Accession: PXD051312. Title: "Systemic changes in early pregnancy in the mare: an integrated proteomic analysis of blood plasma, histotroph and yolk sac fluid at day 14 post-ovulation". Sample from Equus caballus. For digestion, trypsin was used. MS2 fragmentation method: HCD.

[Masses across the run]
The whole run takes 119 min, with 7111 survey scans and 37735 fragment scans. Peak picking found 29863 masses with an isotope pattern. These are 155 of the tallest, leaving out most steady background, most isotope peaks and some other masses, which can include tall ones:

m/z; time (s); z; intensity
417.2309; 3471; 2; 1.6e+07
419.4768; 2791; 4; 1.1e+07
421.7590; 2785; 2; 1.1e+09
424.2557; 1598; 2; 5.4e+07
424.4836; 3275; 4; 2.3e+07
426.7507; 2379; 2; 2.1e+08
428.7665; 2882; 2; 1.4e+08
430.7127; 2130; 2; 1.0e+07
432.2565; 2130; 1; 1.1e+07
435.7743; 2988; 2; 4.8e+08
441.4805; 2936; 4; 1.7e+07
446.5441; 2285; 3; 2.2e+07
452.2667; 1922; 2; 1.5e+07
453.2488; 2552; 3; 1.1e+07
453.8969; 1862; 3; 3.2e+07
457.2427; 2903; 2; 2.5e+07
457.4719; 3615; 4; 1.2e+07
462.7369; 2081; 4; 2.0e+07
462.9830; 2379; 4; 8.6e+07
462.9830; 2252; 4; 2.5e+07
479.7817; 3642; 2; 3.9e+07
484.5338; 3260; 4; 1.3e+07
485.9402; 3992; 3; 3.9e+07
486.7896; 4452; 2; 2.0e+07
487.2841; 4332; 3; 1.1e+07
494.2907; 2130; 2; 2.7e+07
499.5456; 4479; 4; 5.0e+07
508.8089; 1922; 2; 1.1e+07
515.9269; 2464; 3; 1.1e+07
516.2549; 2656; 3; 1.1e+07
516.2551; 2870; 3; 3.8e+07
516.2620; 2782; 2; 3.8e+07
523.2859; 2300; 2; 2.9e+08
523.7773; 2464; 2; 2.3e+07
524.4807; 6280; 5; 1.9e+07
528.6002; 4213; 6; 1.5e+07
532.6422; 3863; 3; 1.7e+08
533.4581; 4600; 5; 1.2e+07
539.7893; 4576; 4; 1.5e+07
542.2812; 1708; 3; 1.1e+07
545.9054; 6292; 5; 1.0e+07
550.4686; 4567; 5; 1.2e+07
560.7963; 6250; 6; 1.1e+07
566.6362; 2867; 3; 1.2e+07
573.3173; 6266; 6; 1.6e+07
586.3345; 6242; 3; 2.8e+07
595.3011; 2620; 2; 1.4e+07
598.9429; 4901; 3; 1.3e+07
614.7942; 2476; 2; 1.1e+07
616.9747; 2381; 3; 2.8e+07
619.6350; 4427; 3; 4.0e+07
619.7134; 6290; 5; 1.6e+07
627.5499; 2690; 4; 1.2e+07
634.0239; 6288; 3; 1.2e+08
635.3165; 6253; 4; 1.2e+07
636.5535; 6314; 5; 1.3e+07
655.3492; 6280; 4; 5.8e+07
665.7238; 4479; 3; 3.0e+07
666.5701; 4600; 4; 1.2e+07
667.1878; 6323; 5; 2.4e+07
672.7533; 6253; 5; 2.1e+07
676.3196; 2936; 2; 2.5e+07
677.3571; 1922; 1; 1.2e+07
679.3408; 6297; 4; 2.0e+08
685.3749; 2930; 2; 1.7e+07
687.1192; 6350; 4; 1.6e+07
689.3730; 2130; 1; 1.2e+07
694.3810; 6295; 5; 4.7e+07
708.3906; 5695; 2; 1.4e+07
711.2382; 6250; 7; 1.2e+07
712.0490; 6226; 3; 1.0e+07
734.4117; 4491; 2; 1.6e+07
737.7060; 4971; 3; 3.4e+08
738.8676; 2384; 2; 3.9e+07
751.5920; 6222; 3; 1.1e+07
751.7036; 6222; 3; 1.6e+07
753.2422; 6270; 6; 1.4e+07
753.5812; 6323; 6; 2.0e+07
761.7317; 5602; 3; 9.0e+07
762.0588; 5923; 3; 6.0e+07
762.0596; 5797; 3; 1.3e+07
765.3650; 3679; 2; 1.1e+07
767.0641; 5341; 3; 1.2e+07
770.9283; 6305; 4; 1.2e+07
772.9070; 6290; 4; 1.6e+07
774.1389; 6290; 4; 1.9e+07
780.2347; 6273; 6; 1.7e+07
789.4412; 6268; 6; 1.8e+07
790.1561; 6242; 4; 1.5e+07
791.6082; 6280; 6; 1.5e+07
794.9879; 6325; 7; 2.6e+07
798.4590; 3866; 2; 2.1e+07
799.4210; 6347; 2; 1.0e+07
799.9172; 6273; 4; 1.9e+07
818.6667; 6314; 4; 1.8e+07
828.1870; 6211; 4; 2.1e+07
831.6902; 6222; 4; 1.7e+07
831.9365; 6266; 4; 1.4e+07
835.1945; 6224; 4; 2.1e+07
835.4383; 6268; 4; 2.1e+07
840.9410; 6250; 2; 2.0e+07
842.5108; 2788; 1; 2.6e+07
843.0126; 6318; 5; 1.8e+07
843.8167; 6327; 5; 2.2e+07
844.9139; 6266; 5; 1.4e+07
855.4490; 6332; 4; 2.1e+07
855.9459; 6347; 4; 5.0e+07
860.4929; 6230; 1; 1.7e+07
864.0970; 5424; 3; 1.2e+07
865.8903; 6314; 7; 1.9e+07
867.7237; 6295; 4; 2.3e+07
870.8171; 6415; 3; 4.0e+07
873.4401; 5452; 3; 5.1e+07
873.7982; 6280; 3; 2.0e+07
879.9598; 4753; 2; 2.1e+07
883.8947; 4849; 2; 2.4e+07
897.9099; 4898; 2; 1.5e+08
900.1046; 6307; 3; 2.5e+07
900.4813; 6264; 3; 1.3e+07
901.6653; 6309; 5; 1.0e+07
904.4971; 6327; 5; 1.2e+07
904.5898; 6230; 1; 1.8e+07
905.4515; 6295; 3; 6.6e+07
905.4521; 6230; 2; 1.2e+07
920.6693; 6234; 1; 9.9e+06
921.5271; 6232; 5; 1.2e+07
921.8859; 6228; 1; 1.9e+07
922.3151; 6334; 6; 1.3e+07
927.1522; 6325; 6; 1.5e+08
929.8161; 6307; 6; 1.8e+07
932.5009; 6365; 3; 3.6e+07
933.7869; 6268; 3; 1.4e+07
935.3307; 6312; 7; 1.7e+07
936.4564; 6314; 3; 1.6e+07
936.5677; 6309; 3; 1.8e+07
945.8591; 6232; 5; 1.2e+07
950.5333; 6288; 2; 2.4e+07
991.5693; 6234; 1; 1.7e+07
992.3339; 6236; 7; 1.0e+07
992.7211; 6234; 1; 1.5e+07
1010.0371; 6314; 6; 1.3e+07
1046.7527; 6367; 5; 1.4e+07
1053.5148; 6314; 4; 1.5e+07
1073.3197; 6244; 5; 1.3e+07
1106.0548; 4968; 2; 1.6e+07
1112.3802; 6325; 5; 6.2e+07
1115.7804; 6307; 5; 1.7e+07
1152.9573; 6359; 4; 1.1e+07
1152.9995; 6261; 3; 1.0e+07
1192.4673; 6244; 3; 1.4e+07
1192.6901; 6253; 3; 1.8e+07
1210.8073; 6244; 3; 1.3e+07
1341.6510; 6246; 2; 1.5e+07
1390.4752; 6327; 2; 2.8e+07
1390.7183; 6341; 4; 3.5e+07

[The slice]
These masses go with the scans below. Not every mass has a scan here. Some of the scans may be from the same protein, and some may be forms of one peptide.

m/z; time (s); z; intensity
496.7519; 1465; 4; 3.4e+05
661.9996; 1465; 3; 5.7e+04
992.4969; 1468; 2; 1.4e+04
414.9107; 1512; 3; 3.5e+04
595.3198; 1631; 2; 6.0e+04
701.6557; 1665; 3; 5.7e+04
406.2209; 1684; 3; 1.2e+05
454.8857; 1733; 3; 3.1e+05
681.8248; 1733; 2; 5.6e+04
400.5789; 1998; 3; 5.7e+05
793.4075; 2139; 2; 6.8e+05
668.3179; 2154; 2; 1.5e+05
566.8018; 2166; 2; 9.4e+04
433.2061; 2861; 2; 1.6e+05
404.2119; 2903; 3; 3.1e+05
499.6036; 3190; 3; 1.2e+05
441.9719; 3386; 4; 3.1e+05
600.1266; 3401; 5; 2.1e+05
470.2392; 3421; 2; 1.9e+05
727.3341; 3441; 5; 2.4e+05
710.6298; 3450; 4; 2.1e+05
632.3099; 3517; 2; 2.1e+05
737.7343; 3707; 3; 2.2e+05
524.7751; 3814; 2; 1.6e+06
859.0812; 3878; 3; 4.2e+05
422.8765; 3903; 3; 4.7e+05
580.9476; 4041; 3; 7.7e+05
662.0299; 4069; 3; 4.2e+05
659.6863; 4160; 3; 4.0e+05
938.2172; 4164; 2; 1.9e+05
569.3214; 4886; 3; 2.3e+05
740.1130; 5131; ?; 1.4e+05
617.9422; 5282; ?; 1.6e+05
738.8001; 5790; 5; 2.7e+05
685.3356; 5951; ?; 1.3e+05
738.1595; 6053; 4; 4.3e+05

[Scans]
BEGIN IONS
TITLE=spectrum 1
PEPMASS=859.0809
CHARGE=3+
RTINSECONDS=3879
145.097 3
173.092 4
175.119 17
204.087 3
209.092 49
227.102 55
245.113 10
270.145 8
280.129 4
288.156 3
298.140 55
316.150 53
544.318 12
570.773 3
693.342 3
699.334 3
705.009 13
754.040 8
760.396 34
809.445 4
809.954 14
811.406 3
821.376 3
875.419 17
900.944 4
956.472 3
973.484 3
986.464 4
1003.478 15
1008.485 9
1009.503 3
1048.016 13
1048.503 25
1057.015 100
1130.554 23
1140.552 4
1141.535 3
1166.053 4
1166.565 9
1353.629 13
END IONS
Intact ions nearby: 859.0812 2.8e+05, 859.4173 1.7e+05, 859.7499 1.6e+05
Best match: [Acetyl]-TTAFPSQVRQNYHQDSEAAINR (99%)
Assignments: 1057.015 (y18²⁺) | 227.102 (b2-H2O) | 298.140 (b3-H2O) | 316.150 (b3) | 760.396 (y7) | 1048.503 (y18-NH3²⁺) | 1130.554 (y19²⁺) | 175.119 (y1) | 875.419 (y8) | 1003.478 (y9) | 1048.016 (y18-H2O²⁺) | 544.318 (y5) | 245.113 (b2) | 1166.565 (y20²⁺ M+1) | 1008.485 (y17²⁺) | 1140.552 (y10) | 986.464 (y9-NH3) | 173.092 (internal TA) | 1166.053 (y20²⁺) | 900.944 (y15²⁺) | 570.773 (y10²⁺) | 288.156 (a3) | 145.097 (internal TA-CO)

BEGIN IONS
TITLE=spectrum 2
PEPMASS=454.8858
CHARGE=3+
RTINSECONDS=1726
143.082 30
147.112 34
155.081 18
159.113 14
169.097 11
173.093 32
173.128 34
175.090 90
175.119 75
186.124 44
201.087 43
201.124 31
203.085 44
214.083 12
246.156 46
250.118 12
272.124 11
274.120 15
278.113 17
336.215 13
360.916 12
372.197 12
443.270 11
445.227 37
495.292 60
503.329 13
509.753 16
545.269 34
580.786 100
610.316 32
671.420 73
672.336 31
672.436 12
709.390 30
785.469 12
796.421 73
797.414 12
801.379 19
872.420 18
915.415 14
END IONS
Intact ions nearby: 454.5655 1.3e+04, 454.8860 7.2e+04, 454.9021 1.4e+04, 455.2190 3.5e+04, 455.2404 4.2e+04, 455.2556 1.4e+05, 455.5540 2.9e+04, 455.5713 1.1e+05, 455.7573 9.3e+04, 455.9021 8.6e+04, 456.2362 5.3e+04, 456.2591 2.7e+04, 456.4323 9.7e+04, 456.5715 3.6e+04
Best match: AMAAEAEASREAR (99%)
Assignments: 580.786 (y11²⁺) | 175.090 (a2) | 175.119 (y1) | 246.156 (y2) | 203.085 (b2) | 201.087 (internal AE) | 445.227 (y8²⁺) | 545.269 (y10²⁺) | 173.093 (internal AE-CO) | 672.336 (y6-NH3) | 143.082 (internal AA) | 801.379 (y7-NH3) | 872.420 (y8-NH3) | 509.753 (y9²⁺) | 274.120 (b3) | 272.124 (internal AAE)

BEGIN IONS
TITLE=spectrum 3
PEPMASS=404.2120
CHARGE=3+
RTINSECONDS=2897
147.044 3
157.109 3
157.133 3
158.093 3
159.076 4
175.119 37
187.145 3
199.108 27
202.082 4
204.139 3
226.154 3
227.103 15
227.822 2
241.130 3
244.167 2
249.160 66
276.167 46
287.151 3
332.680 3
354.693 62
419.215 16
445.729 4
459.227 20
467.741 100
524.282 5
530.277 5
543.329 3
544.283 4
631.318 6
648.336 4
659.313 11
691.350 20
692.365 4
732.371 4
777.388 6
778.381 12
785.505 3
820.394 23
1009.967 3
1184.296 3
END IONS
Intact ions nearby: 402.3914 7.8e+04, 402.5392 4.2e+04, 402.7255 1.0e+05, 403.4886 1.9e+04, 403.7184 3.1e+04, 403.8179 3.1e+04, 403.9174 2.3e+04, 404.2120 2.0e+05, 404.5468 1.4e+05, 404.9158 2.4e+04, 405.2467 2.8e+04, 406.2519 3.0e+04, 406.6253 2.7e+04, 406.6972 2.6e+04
Best match: YLPEFRETR (99%)
Assignments: 467.741 (y7²⁺) | 249.160 (a2) | 354.693 (y5²⁺) | 276.167 (y2) | 175.119 (y1) | 199.108 (internal PE-CO) | 820.394 (y6-NH3) | 459.227 (b7-H2O²⁺) | 691.350 (y5-NH3) | 419.215 (y6²⁺) | 227.103 (internal PE) | 659.313 (internal PEFRE) | 524.282 (y8²⁺) | 544.283 (y4-NH3) | 158.093 (y1-NH3) | 157.109 (y1-H2O)

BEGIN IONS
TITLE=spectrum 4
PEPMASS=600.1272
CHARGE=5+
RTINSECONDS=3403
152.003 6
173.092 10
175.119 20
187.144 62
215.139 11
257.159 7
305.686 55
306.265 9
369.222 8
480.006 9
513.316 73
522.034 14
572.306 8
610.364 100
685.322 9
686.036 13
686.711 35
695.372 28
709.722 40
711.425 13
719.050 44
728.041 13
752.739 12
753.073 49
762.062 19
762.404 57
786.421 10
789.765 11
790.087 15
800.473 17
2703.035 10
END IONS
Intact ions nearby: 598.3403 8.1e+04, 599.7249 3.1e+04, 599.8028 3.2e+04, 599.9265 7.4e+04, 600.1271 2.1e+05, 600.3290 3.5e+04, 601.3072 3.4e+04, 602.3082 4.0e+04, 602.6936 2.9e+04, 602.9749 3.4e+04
Best match: RAAALRATQEELQHRPSPAAETPPLQR as its M+2 isotope (90%)
Assignments: 610.364 (y5) | 513.316 (y4) | 762.404 (y20³⁺) | 305.686 (y5²⁺) | 719.050 (b20³⁺) | 695.372 (b19³⁺) | 175.119 (y1) | 762.062 (b21³⁺) | 711.425 (y6) | 686.036 (y18³⁺) | 173.092 (internal AT) | 257.159 (y4²⁺)

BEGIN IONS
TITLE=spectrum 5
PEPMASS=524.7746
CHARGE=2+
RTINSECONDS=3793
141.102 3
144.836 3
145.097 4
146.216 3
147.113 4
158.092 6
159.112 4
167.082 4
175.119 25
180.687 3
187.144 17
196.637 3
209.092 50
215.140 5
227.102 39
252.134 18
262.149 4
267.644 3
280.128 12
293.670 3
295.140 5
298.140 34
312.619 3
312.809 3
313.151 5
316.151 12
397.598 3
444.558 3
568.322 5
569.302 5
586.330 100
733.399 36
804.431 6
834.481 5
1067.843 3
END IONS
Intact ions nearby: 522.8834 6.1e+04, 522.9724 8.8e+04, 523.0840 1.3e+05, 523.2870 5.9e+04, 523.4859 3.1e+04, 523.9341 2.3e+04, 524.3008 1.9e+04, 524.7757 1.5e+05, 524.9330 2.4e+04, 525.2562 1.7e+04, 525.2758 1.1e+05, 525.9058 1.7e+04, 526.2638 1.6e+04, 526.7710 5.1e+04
Relative to scan 1, the neutral mass is about 1526.69 Da lighter. The peaks in common include scan 1's b3 and y1. Moved by the same mass, divided by the ion's charge: that scan's y18²⁺ to 293.670 (y5²⁺ here).
Best match: [Acetyl]-TTAFPSQVR (99%)
Assignments: 586.330 (y5) | 227.102 (b2-H2O) | 733.399 (y6) | 298.140 (b3-H2O) | 175.119 (y1) | 316.151 (b3) | 804.431 (y7) | 158.092 (y1-NH3) | 295.140 (internal PSQ-H2O) | 313.151 (internal PSQ) | 569.302 (y5-NH3) | 568.322 (y5-H2O) | 293.670 (y5²⁺)

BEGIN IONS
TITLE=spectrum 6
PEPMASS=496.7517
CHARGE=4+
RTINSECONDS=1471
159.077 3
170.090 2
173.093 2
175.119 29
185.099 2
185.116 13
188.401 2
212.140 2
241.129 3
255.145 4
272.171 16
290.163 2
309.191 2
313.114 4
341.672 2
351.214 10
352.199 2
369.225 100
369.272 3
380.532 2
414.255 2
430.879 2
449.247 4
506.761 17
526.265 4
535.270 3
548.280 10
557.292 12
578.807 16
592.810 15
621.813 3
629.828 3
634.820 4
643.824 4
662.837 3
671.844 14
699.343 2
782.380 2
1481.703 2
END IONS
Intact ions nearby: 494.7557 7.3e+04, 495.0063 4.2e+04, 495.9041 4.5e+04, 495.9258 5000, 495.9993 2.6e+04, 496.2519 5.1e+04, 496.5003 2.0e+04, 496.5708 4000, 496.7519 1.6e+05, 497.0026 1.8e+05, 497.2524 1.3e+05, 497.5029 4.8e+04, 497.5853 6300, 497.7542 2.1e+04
Best match: TRRPKEEDTATGTGDPPR (99%)
Assignments: 369.225 (y3) | 175.119 (y1) | 506.761 (b8²⁺) | 272.171 (y2) | 592.810 (b10²⁺) | 671.844 (b12²⁺) | 185.116 (y3²⁺) | 557.292 (b9²⁺) | 351.214 (y3-H2O) | 548.280 (b9-H2O²⁺) | 255.145 (y2-NH3) | 449.247 (b7²⁺) | 634.820 (b11-NH3²⁺) | 662.837 (b12-H2O²⁺) | 159.077 (internal TG) | 241.129 (b2-NH3) | 699.343 (y7) | 782.380 (y8-H2O) | 414.255 (b3) | 173.093 (internal TA) | 352.199 (y3-NH3)

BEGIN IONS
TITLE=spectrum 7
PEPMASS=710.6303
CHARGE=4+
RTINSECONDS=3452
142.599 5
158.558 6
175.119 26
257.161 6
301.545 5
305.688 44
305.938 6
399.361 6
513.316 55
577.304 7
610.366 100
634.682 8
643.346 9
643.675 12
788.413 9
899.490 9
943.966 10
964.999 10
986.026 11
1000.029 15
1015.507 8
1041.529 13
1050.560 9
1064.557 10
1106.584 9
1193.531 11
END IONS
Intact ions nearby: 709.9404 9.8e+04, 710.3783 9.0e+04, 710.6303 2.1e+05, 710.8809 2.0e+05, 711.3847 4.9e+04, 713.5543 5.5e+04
Best match: AAALRATQEELQHRPSPAAETPPLQR as its M+1 isotope (90%)
Assignments: 610.366 (y5) | 513.316 (y4) | 305.688 (y5²⁺) | 175.119 (y1) | 1000.029 (b19²⁺) | 1041.529 (b10) | 643.675 (b18³⁺ M+1) | 1064.557 (b20²⁺) | 899.490 (y16²⁺) | 788.413 (b14²⁺) | 643.346 (b18³⁺) | 257.161 (y4²⁺)

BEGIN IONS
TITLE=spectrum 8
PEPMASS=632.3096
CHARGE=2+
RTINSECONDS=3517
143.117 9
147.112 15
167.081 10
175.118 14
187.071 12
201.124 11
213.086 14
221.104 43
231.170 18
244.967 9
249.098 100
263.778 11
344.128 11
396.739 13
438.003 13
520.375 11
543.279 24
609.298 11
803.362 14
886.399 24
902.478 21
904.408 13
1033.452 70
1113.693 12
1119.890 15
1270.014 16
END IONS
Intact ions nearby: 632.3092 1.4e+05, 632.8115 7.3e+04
Best match: KVEGEMETEVI (90%)
Assignments: 1033.452 (b9) | 543.279 (b5) | 886.399 (b8-H2O) | 231.170 (y2) | 803.362 (b7) | 904.408 (b8)

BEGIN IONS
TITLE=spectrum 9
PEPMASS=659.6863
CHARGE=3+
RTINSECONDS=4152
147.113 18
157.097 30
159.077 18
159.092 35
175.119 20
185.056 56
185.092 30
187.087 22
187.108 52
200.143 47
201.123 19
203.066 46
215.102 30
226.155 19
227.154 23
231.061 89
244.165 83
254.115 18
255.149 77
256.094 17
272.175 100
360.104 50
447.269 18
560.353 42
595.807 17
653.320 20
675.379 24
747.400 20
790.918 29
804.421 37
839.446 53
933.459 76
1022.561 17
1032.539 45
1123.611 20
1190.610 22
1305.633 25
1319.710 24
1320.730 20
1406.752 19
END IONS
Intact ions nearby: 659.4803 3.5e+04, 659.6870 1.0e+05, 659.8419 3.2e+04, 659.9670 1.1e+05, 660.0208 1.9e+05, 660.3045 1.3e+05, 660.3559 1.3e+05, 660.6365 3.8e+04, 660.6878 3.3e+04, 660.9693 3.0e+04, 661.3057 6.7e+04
Best match: WLPSSSPVTGYRVTTTPK (99%)
Assignments: 272.175 (a2) | 244.165 (y2) | 839.446 (y16²⁺) | 159.092 (W immonium) | 790.918 (y15²⁺) | 1123.611 (y10) | 747.400 (y14²⁺) | 1406.752 (y13) | 226.155 (y2-H2O) | 147.113 (y1) | 1022.561 (y9)

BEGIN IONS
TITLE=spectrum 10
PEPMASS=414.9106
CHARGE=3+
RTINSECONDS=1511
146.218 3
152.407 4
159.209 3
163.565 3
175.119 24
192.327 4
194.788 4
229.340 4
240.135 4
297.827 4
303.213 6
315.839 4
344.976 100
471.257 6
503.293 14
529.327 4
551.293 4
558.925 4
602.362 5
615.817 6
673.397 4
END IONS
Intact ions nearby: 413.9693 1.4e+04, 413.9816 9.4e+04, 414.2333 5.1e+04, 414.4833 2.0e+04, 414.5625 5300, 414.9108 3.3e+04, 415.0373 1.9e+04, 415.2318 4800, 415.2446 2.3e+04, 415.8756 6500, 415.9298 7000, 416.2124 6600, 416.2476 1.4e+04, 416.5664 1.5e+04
Best match: KAEAAVAVAEKR (99%)
Assignments: 175.119 (y1) | 503.293 (y4) | 471.257 (b5) | 303.213 (y2) | 602.362 (y5) | 673.397 (y6)

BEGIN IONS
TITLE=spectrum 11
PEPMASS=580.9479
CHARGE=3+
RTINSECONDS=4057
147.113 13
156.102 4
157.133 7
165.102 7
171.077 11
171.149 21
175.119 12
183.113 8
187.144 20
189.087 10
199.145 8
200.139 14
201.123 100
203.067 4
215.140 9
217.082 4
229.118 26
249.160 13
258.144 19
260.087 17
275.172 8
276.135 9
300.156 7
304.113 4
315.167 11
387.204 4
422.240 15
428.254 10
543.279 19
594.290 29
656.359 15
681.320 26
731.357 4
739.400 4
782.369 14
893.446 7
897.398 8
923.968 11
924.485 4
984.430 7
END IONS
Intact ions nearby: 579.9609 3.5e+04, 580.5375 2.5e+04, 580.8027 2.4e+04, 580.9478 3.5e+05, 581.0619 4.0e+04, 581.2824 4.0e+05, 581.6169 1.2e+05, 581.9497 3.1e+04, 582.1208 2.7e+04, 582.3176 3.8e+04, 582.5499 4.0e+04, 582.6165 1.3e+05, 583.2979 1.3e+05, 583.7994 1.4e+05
Best match: DLAKDITSDTSGDFQK (99%)
Assignments: 201.123 (a2) | 594.290 (y5) | 229.118 (b2) | 681.320 (y6) | 187.144 (internal IT-CO) | 258.144 (y2-NH3) | 543.279 (b5) | 260.087 (internal SGD) | 656.359 (b6) | 422.240 (y3) | 782.369 (y7) | 200.139 (internal AK) | 147.113 (y1) | 315.167 (internal AKD) | 171.077 (internal TS-H2O) | 428.254 (b4) | 189.087 (internal TS) | 276.135 (internal FQ) | 215.140 (internal IT) | 275.172 (y2) | 897.398 (y8) | 984.430 (y9) | 300.156 (b3) | 217.082 (internal DT) | 739.400 (b7-H2O) | 304.113 (internal TSD) | 203.067 (internal SD)

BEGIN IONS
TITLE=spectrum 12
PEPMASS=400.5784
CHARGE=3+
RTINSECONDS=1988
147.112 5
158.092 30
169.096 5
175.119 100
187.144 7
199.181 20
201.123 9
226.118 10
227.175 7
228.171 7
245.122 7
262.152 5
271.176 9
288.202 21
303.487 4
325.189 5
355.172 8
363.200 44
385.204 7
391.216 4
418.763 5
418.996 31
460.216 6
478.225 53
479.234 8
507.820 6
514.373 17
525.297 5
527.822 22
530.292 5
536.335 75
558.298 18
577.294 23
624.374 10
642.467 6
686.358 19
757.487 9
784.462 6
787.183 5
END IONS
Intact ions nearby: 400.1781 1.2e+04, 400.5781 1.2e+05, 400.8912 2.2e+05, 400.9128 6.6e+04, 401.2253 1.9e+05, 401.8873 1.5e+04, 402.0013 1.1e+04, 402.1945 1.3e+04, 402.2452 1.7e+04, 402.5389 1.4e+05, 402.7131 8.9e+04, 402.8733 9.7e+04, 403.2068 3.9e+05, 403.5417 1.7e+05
Best match: GAGTRDKILIR (99%)
Assignments: 175.119 (y1) | 536.335 (y9²⁺) | 158.092 (a3) | 527.822 (y9-NH3²⁺) | 288.202 (y2) | 199.181 (internal IL-CO) | 686.358 (b7) | 514.373 (y4) | 271.176 (y2-NH3) | 757.487 (y6) | 227.175 (internal IL) | 642.467 (y5) | 507.820 (y8²⁺) | 391.216 (b8-H2O²⁺)

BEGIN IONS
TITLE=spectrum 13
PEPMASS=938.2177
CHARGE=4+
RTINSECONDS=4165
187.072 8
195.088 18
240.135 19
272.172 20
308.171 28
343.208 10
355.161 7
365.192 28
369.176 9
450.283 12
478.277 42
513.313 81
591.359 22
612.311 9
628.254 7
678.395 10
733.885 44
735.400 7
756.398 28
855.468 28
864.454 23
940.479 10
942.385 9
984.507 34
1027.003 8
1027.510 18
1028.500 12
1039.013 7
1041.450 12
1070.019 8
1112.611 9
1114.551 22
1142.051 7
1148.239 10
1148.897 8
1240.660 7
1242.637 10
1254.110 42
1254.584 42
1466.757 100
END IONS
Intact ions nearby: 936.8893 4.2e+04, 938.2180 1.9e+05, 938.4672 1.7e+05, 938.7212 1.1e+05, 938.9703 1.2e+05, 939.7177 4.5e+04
Best match: LGHGLLSGEYSKPAAESGDGEQVPEQKEVQDGIAPR as its M+1 isotope (99%)
Assignments: 1466.757 (y13) | 513.313 (y5) | 733.885 (y13²⁺) | 478.277 (b5) | 1254.110 (y24²⁺) | 984.507 (y9) | 365.192 (b4) | 855.468 (y8) | 756.398 (y7) | 308.171 (b3) | 864.454 (b9) | 1114.551 (b11) | 591.359 (b6) | 272.172 (y2) | 240.135 (internal PAA) | 195.088 (internal GH) | 1027.510 (b10) | 450.283 (a5) | 940.479 (y17²⁺) | 1242.637 (b12) | 678.395 (b7) | 343.208 (y3) | 1112.611 (y10) | 369.176 (internal PAAE) | 187.072 (internal GE) | 1070.019 (y20²⁺) | 355.161 (internal PEQ) | 1240.660 (y11) | 1142.051 (b23²⁺)

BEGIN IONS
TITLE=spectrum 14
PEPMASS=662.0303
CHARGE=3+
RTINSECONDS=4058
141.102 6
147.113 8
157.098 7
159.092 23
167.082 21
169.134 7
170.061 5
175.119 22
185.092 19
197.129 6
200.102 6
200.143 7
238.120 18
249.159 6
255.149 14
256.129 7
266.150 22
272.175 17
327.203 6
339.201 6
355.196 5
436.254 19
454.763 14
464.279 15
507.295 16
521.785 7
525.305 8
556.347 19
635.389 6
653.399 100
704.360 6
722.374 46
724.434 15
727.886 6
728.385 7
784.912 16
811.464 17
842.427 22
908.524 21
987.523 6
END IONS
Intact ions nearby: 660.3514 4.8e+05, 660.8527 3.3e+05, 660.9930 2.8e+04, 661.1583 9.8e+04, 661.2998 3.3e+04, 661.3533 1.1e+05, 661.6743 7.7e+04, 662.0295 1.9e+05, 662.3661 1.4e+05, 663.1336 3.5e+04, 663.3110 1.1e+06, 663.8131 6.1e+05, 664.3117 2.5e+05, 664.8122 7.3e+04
Best match: KTYITDPVSAPSAPPLQAK (90%)
Assignments: 653.399 (y6) | 722.374 (b6) | 266.150 (internal APP) | 167.082 (internal PS-H2O) | 908.524 (y9) | 436.254 (internal PPLQ) | 185.092 (internal PS) | 556.347 (y5) | 238.120 (internal SAP-H2O) | 811.464 (y8) | 507.295 (internal PPLQA) | 724.434 (y7) | 454.763 (y9²⁺) | 147.113 (y1) | 169.134 (internal PV-CO) | 256.129 (internal SAP) | 157.098 (internal PS-CO) | 987.523 (b9-H2O) | 704.360 (b6-H2O) | 200.102 (internal QA) | 339.201 (internal PLQ) | 197.129 (internal PV) | 327.203 (y6²⁺) | 355.196 (internal PVSA)

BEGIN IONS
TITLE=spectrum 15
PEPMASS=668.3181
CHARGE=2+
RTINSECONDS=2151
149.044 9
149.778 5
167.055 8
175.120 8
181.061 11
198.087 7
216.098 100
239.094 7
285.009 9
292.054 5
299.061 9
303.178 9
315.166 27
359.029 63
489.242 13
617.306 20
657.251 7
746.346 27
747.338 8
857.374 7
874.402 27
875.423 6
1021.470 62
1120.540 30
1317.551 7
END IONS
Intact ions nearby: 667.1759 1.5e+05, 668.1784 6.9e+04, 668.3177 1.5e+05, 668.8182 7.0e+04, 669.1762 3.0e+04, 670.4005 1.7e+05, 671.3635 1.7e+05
Best match: SQVFQEQGEAGR (99%)
Assignments: 216.098 (b2) | 1021.470 (y9) | 1120.540 (y10) | 746.346 (y7) | 874.402 (y8) | 315.166 (b3) | 617.306 (y6) | 489.242 (y5) | 303.178 (y3) | 175.120 (y1) | 857.374 (y8-NH3) | 198.087 (b2-H2O)

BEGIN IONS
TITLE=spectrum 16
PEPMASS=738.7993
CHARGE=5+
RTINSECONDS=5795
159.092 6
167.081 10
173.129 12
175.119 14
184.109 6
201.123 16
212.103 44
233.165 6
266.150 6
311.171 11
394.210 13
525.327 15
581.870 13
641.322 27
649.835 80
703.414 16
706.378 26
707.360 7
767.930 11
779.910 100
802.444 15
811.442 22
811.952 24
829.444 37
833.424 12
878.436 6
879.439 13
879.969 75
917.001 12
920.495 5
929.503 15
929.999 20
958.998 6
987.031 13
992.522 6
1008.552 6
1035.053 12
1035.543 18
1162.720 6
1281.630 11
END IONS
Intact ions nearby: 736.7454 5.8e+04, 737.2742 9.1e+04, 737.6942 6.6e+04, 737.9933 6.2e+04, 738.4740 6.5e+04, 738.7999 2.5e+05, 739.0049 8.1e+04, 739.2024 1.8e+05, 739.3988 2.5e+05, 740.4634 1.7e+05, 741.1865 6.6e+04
Best match: KVEVRPQVLIQDESPNVTVFIPPRDAFTGPGQR (90%)
Assignments: 779.910 (y14²⁺) | 649.835 (y12²⁺) | 879.969 (y16²⁺) | 212.103 (internal PN) | 829.444 (y15²⁺) | 641.322 (y12-NH3²⁺) | 706.378 (y13²⁺) | 811.442 (b14²⁺) | 929.999 (y17²⁺ M+1) | 703.414 (b12²⁺) | 201.123 (internal VT) | 802.444 (b14-H2O²⁺) | 929.503 (y17²⁺) | 525.327 (b9²⁺) | 175.119 (y1) | 581.870 (b10²⁺) | 173.129 (internal VT-CO) | 1035.053 (y19²⁺) | 833.424 (y8) | 917.001 (b16²⁺) | 767.930 (b13²⁺) | 1281.630 (y12-NH3) | 311.171 (internal PNV) | 184.109 (internal PN-CO) | 1008.552 (b18-NH3²⁺) | 920.495 (y17-H2O²⁺)

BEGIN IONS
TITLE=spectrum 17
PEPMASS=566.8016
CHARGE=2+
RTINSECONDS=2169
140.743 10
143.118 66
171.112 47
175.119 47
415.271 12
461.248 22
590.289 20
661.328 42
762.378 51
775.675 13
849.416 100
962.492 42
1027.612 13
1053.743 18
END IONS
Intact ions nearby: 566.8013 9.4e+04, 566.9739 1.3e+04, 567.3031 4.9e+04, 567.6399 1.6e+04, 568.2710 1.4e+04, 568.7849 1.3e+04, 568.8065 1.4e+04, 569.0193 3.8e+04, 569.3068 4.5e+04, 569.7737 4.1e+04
Best match: AVISTAETGAGR (99%)
Assignments: 849.416 (y9) | 143.118 (a2) | 762.378 (y8) | 171.112 (b2) | 175.119 (y1) | 661.328 (y7) | 962.492 (y10) | 461.248 (y5) | 590.289 (y6)

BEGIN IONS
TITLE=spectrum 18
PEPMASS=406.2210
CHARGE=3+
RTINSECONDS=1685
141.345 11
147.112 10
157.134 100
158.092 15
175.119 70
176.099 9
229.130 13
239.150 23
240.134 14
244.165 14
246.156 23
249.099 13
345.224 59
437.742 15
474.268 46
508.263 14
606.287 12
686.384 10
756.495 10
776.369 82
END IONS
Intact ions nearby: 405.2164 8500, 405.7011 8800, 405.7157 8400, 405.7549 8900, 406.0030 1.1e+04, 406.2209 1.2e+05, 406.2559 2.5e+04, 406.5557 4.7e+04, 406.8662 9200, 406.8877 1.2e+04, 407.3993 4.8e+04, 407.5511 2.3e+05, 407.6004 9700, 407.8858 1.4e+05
Best match: AIQKGNMEVAR (99%)
Assignments: 157.134 (a2) | 776.369 (y7) | 175.119 (y1) | 345.224 (y3) | 474.268 (y4) | 246.156 (y2) | 158.092 (y1-NH3) | 229.130 (y2-NH3)

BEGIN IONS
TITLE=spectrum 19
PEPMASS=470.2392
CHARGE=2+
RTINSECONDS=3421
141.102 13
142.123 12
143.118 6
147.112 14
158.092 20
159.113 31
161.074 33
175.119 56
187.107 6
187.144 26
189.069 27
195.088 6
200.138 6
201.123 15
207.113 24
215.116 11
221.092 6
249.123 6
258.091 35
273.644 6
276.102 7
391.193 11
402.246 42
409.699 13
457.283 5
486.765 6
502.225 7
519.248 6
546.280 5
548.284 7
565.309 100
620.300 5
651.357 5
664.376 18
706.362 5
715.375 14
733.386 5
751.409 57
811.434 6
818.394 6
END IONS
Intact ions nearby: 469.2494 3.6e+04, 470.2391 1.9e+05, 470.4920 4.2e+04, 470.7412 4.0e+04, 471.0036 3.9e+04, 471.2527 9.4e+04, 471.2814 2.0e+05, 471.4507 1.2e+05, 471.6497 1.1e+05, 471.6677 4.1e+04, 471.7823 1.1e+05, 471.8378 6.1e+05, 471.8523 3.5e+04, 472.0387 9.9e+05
Best match: GMSVYGLGR (99%)
Assignments: 565.309 (y5) | 751.409 (y7) | 175.119 (y1) | 402.246 (y4) | 258.091 (b3-H2O) | 161.074 (a2) | 159.113 (internal SV-CO) | 189.069 (b2) | 158.092 (y1-NH3) | 664.376 (y6) | 215.116 (y2-NH3) | 548.284 (y5-NH3) | 276.102 (b3) | 187.107 (internal SV) | 221.092 (internal YG)
Probably co-isolated: THGIHASNIVDLTQTDR, 4+, precursor 470.24. Ions: 391.193 (y3) | 519.248 (y4) | 546.280 (b5) | 620.300 (y5) | 733.386 (y6) | 818.394 (b8)

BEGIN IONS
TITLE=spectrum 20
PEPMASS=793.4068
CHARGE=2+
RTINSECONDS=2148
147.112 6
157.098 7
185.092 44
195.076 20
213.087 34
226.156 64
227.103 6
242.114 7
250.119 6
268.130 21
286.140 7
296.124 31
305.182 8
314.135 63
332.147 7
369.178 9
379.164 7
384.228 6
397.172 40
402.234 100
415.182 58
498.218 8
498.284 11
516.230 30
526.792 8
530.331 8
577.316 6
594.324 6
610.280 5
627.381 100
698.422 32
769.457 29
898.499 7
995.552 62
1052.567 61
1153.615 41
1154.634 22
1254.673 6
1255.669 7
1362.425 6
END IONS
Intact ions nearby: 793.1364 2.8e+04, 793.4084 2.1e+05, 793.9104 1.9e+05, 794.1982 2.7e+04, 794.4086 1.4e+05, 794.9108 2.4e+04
Best match: [Acetyl]-STTTTGPEAAPKPSAK (99%)
Assignments: 627.381 (y6) | 402.234 (y4) | 226.156 (internal PK) | 314.135 (b3-H2O) | 995.552 (y10) | 1052.567 (y11) | 415.182 (b4-H2O) | 185.092 (internal PS) | 1153.615 (y12) | 213.087 (b2-H2O) | 698.422 (y7) | 516.230 (b5-H2O) | 769.457 (y8) | 498.284 (y10²⁺) | 369.178 (internal PEAA) | 526.792 (y11²⁺) | 530.331 (y5) | 305.182 (y3) | 157.098 (internal PS-CO) | 1255.669 (y13 M+1) | 332.147 (b3) | 898.499 (y9) | 1254.673 (y13) | 227.103 (internal PE) | 384.228 (y4-H2O) | 147.112 (y1) | 577.316 (y12²⁺) | 594.324 (internal PEAAPK)

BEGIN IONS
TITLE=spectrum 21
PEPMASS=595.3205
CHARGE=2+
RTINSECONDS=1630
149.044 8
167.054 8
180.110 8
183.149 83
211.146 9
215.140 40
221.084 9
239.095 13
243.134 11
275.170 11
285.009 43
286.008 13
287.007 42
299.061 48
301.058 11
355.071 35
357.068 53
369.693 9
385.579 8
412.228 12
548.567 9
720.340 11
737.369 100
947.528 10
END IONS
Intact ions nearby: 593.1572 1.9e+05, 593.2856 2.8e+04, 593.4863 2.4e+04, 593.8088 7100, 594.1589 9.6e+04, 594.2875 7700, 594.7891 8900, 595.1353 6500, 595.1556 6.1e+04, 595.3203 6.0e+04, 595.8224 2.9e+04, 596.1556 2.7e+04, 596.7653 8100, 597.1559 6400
Best match: IEPIPNNHQK (60%)
Assignments: 737.369 (y6) | 215.140 (a2) | 412.228 (y3) | 243.134 (b2) | 720.340 (y6-NH3) | 275.170 (y2)

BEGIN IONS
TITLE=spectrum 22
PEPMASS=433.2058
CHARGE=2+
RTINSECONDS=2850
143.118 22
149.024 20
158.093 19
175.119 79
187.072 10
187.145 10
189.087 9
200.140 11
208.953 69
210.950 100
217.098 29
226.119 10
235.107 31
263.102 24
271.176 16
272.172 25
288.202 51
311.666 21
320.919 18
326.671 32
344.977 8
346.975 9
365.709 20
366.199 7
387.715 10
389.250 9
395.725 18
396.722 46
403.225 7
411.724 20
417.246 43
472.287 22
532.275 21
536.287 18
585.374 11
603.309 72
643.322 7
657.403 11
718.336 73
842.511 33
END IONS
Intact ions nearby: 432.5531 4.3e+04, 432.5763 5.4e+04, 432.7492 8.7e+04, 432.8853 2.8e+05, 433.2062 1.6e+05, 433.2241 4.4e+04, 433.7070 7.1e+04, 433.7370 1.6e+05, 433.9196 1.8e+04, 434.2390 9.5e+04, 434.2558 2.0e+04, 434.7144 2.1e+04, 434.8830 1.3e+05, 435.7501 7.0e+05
Best match: FDADELR (99%)
Assignments: 175.119 (y1) | 718.336 (y6) | 603.309 (y5) | 288.202 (y2) | 417.246 (y3) | 235.107 (a2) | 263.102 (b2) | 532.275 (y4) | 158.093 (y1-NH3) | 271.176 (y2-NH3) | 187.072 (internal DA)

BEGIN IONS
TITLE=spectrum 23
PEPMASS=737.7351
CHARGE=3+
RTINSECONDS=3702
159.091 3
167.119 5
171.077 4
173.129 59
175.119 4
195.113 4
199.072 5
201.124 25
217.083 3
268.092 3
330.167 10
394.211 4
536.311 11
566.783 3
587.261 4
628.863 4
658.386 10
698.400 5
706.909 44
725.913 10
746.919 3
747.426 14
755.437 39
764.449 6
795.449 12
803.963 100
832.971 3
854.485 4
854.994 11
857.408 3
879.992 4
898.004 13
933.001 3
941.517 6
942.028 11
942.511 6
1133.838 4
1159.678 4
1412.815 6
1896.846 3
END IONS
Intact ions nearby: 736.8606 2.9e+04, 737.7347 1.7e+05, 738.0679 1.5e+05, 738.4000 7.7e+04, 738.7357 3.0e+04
Best match: SLESSTPPPPAQALAPAPARPR (90%)
Assignments: 803.963 (y16²⁺) | 173.129 (a2) | 706.909 (y14²⁺) | 755.437 (y15²⁺) | 201.124 (b2) | 747.426 (y7-NH3) | 898.004 (y18²⁺) | 795.449 (y16-NH3²⁺) | 330.167 (b3) | 658.386 (y13²⁺) | 1412.815 (y14) | 941.517 (y19²⁺) | 764.449 (y7) | 698.400 (y14-NH3²⁺) | 199.072 (internal ES-H2O) | 167.119 (internal PP-CO) | 854.485 (y17²⁺) | 394.211 (internal PPAQ) | 175.119 (y1) | 587.261 (b6-H2O) | 195.113 (internal PP) | 746.919 (y15-NH3²⁺) | 933.001 (y19-NH3²⁺) | 217.083 (internal ES)

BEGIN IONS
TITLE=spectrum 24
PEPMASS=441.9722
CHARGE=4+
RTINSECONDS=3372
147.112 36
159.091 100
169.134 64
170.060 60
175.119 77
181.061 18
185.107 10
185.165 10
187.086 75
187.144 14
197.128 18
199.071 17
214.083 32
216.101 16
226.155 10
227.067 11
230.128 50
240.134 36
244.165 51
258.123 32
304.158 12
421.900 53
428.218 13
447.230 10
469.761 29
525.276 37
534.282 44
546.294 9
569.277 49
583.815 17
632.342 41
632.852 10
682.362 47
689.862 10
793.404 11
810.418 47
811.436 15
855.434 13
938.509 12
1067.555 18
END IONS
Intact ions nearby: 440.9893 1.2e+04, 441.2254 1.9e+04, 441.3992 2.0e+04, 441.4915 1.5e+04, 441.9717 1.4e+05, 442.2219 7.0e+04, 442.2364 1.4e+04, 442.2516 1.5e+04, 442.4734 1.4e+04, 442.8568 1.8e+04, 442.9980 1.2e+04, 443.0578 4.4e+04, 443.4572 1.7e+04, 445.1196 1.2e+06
Best match: AWEDPVEKQLQHER (99%)
Assignments: 159.091 (W immonium) | 175.119 (y1) | 169.134 (internal PV-CO) | 421.900 (y10³⁺) | 230.128 (a2) | 569.277 (y4) | 682.362 (y5) | 810.418 (y6) | 534.282 (y8²⁺) | 632.342 (y10²⁺) | 525.276 (y8-H2O²⁺) | 258.123 (b2) | 469.761 (y7²⁺) | 1067.555 (y8) | 197.128 (internal PV) | 583.815 (y9²⁺) | 304.158 (y2) | 938.509 (y7) | 689.862 (y11²⁺)

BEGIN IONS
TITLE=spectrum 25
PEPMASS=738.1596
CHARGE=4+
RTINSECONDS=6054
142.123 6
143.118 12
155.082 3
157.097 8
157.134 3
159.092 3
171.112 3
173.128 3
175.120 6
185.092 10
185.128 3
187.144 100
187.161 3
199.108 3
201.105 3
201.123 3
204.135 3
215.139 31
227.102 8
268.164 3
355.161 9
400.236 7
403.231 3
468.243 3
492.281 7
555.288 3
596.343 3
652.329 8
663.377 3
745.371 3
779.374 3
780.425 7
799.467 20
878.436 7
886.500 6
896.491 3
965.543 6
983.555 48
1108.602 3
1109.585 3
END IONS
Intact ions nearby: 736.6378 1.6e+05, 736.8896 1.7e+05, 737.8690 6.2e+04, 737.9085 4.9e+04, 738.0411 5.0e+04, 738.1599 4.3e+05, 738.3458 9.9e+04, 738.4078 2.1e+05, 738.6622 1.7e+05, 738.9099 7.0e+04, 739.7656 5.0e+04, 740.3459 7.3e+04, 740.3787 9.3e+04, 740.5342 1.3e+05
Best match: TILGPMLLDRPLDGATTSLPSPEQLKGK as its M+1 isotope (60%)
Assignments: 187.144 (a2) | 983.555 (y9) | 215.139 (b2) | 799.467 (y7) | 143.118 (internal LG-CO) | 185.092 (internal PS) | 355.161 (internal PEQ) | 157.097 (internal PS-CO) | 227.102 (internal PE) | 652.329 (internal PSPEQL) | 400.236 (y7²⁺) | 492.281 (y9²⁺) | 886.500 (y8) | 965.543 (y9-H2O) | 204.135 (y2) | 201.123 (internal SL) | 596.343 (internal PEQLK) | 155.082 (internal GP) | 199.108 (internal PE-CO) | 171.112 (internal LG) | 468.243 (internal PEQL) | 268.164 (internal LGP) | 173.128 (internal SL-CO)

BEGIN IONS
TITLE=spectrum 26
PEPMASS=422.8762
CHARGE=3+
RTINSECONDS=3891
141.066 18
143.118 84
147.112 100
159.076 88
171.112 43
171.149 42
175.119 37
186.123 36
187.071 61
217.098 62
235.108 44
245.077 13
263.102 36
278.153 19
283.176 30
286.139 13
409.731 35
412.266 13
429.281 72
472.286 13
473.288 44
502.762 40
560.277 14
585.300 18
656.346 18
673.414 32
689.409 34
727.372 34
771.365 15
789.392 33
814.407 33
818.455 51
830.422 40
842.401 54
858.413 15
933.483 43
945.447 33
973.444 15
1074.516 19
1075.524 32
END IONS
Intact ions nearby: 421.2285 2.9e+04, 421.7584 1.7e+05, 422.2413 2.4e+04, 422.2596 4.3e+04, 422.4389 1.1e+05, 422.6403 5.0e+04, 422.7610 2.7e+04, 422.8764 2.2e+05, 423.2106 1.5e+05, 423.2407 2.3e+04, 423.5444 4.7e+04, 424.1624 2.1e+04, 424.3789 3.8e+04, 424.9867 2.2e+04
Relative to scan 22, this peptide measures about 401.21 Da heavier. Shared peaks include scan 22's b2. Shifted by that mass: that scan's y2 to 689.409 (y6 here), y3 to 818.455 (y7 here), y4 to 933.483 (y8 here).
Best match: FDADELRAAMK (99%)
Assignments: 147.112 (y1) | 818.455 (y7) | 235.108 (a2) | 933.483 (y8) | 502.762 (y9²⁺) | 263.102 (b2) | 409.731 (y7²⁺) | 689.409 (y6) | 278.153 (y2) | 560.277 (y10²⁺) | 412.266 (internal LRAA)

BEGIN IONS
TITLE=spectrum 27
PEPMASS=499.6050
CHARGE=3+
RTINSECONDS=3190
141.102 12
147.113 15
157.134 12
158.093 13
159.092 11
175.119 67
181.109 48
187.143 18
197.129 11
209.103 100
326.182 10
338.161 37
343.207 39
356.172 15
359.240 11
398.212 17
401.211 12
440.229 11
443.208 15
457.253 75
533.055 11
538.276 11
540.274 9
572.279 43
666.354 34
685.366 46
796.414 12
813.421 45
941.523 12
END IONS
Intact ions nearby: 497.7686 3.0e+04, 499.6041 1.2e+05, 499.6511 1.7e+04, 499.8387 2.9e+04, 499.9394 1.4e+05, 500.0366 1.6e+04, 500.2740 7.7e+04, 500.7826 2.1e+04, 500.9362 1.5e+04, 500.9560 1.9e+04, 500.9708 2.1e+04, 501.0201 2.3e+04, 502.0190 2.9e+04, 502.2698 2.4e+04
Best match: HAFSLKQLDNPAR (99%)
Assignments: 209.103 (b2) | 457.253 (y4) | 175.119 (y1) | 181.109 (a2) | 685.366 (y6) | 813.421 (y7) | 572.279 (y5) | 343.207 (y3) | 338.161 (b3-H2O) | 398.212 (b7-NH3²⁺) | 443.208 (b4) | 356.172 (b3) | 158.093 (y1-NH3) | 941.523 (y8) | 538.276 (b5-H2O) | 440.229 (y4-NH3) | 326.182 (y3-NH3)

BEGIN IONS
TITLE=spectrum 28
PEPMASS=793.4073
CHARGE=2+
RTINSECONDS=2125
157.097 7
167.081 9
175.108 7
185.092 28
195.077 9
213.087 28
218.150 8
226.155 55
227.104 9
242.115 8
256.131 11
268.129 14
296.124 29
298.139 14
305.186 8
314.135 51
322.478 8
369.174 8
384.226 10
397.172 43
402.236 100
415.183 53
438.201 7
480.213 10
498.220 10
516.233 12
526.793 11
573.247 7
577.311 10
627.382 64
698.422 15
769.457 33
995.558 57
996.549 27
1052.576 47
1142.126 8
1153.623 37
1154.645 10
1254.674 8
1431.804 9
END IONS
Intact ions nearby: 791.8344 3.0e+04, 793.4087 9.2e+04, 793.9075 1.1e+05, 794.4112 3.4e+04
Same precursor as scan 20 and at about the same time. The peaks in common include that scan's y7, y8, y10, y11, y11²⁺, y12, y12²⁺ and y13.
Best match: [Acetyl]-STTTTGPEAAPKPSAK (99%)
Assignments: 402.236 (y4) | 627.382 (y6) | 995.558 (y10) | 226.155 (internal PK) | 415.183 (b4-H2O) | 314.135 (b3-H2O) | 1052.576 (y11) | 1153.623 (y12) | 769.457 (y8) | 213.087 (b2-H2O) | 185.092 (internal PS) | 698.422 (y7) | 298.139 (internal PEA) | 516.233 (b5-H2O) | 256.131 (internal TGP) | 526.793 (y11²⁺) | 384.226 (y4-H2O) | 577.311 (y12²⁺) | 167.081 (internal PS-H2O) | 227.104 (internal PE) | 218.150 (y2) | 1254.674 (y13) | 305.186 (y3) | 573.247 (b6-H2O) | 157.097 (internal PS-CO)

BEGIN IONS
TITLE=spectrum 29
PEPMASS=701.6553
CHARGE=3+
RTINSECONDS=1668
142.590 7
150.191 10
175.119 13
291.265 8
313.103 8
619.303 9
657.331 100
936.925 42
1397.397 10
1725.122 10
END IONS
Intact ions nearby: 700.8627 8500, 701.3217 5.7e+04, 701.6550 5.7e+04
Best match: TQGSGDQDPQEAQRESAAAR as its M+1 isotope (60%)
Assignments: 657.331 (y12²⁺) | 936.925 (y18²⁺) | 175.119 (y1)

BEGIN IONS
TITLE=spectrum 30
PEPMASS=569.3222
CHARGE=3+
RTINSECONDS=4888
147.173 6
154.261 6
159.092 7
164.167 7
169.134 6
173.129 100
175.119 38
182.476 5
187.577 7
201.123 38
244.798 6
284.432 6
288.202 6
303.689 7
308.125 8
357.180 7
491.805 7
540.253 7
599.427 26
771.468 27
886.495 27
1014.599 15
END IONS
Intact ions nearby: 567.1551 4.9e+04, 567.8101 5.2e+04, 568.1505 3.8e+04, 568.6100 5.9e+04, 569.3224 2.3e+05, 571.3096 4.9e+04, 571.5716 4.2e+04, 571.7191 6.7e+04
Best match: SLASYGLKDGDVVILR (90%)
Assignments: 173.129 (a2) | 175.119 (y1) | 201.123 (b2) | 886.495 (y8) | 771.468 (y7) | 599.427 (y5) | 1014.599 (y9) | 308.125 (internal SYG) | 288.202 (y2)

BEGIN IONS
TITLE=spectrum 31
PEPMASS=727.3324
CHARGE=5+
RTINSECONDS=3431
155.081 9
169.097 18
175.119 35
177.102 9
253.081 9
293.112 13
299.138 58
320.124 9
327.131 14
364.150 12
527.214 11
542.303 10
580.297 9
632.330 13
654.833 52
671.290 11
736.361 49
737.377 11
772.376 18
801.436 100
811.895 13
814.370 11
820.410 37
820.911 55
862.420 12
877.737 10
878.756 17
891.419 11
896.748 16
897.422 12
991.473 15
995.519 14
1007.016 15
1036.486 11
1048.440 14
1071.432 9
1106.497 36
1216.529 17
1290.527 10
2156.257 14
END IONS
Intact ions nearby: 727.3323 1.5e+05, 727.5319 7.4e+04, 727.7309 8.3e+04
Best match: YYEAYSPAGPGYGGKNDSDPAYGQQGHPNTWKR as its M+1 isotope (90%)
Assignments: 801.436 (y6) | 299.138 (a2) | 820.911 (y14²⁺ M+1) | 654.833 (y11²⁺) | 736.361 (y12²⁺) | 820.410 (y14²⁺) | 175.119 (y1) | 169.097 (internal PA) | 995.519 (y8) | 1048.440 (b30³⁺) | 327.131 (b2) | 811.895 (y14-NH3²⁺) | 293.112 (internal YE) | 364.150 (internal YEA) | 527.214 (b4) | 155.081 (internal GP)

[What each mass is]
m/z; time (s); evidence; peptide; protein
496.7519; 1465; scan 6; TRRPKEEDTATGTGDPPR; USP5
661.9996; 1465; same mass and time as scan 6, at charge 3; TRRPKEEDTATGTGDPPR; USP5
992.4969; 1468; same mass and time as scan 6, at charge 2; TRRPKEEDTATGTGDPPR; USP5
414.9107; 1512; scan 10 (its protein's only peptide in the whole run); KAEAAVAVAEKR; SELENOH (rests on one peptide)
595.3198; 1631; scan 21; IEPIPNNHQK (uncertain); IGHM, if the peptide is right
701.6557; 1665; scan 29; TQGSGDQDPQEAQRESAAAR as its M+1 isotope (uncertain); LAD1, if the peptide is right
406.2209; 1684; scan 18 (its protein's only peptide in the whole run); AIQKGNMEVAR; CHMP1B (rests on one peptide)
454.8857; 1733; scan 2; AMAAEAEASREAR; STOM
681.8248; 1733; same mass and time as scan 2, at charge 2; AMAAEAEASREAR; STOM
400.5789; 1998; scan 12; GAGTRDKILIR; ANXA1
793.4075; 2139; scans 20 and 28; [Acetyl]-STTTTGPEAAPKPSAK; EPS8L1
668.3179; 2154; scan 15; SQVFQEQGEAGR; SSH3
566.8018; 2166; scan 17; AVISTAETGAGR; EPS8L1
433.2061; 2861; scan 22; FDADELR; ANXA1
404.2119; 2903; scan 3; YLPEFRETR; UROD
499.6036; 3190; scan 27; HAFSLKQLDNPAR; USP5
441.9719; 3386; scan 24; AWEDPVEKQLQHER; EPS8L1
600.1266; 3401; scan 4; RAAALRATQEELQHRPSPAAETPPLQR as its M+2 isotope; EPS8L1
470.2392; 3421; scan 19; GMSVYGLGR; CNN3
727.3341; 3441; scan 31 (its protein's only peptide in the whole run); YYEAYSPAGPGYGGKNDSDPAYGQQGHPNTWKR as its M+1 isotope; LPP (rests on one peptide)
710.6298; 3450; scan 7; AAALRATQEELQHRPSPAAETPPLQR as its M+1 isotope; EPS8L1
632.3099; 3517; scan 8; KVEGEMETEVI; EPS8L1
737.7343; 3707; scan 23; SLESSTPPPPAQALAPAPARPR; EPS8L1
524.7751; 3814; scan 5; [Acetyl]-TTAFPSQVR; FTH1
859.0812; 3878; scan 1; [Acetyl]-TTAFPSQVRQNYHQDSEAAINR; FTH1
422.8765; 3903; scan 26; FDADELRAAMK; ANXA1
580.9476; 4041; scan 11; DLAKDITSDTSGDFQK; ANXA1
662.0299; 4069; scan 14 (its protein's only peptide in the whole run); KTYITDPVSAPSAPPLQAK; LPP (rests on one peptide)
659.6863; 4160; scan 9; WLPSSSPVTGYRVTTTPK; FN1
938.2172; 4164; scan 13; LGHGLLSGEYSKPAAESGDGEQVPEQKEVQDGIAPR as its M+1 isotope; USP5
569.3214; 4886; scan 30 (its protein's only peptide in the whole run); SLASYGLKDGDVVILR; DDI2 (rests on one peptide)
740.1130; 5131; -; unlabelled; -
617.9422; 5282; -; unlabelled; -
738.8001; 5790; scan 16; KVEVRPQVLIQDESPNVTVFIPPRDAFTGPGQR; IGHM
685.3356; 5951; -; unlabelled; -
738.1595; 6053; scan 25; TILGPMLLDRPLDGATTSLPSPEQLKGK as its M+1 isotope (uncertain); PLCD1, if the peptide is right

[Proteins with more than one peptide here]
- Scans 1 and 5: 2 peptides of Ferritin heavy chain (FTH1, Q8MIP0). These scans cover residues 2-23 of its 182 residues.
- Scans 4, 7, 8, 17, 20, 23, 24 and 28: 7 peptides of Epidermal growth factor receptor kinase substrate 8-like protein 1 (EPS8L1, A0A9L0RE96). These scans cover residues 2-17, 167-193, 199-210, 436-449, 550-571 and 707-717 of its 717 residues.
- Scans 6, 13 and 27: 3 peptides of Ubiquitin carboxyl-terminal hydrolase (USP5, A0A9L0TL35). These scans cover residues 109-126, 212-224 and 413-448 of its 848 residues.
- Scans 11, 12, 22 and 26: 4 peptides of Annexin A1 (ANXA1, Q8HZM6). These scans cover residues 118-128, 163-178 and 288-298 of its 346 residues.
- Scans 14 and 31: 2 peptides of LIM domain containing preferred translocation partner in lipoma (LPP, F7CTC3). These scans cover residues 298-330 and 355-373 of its 614 residues.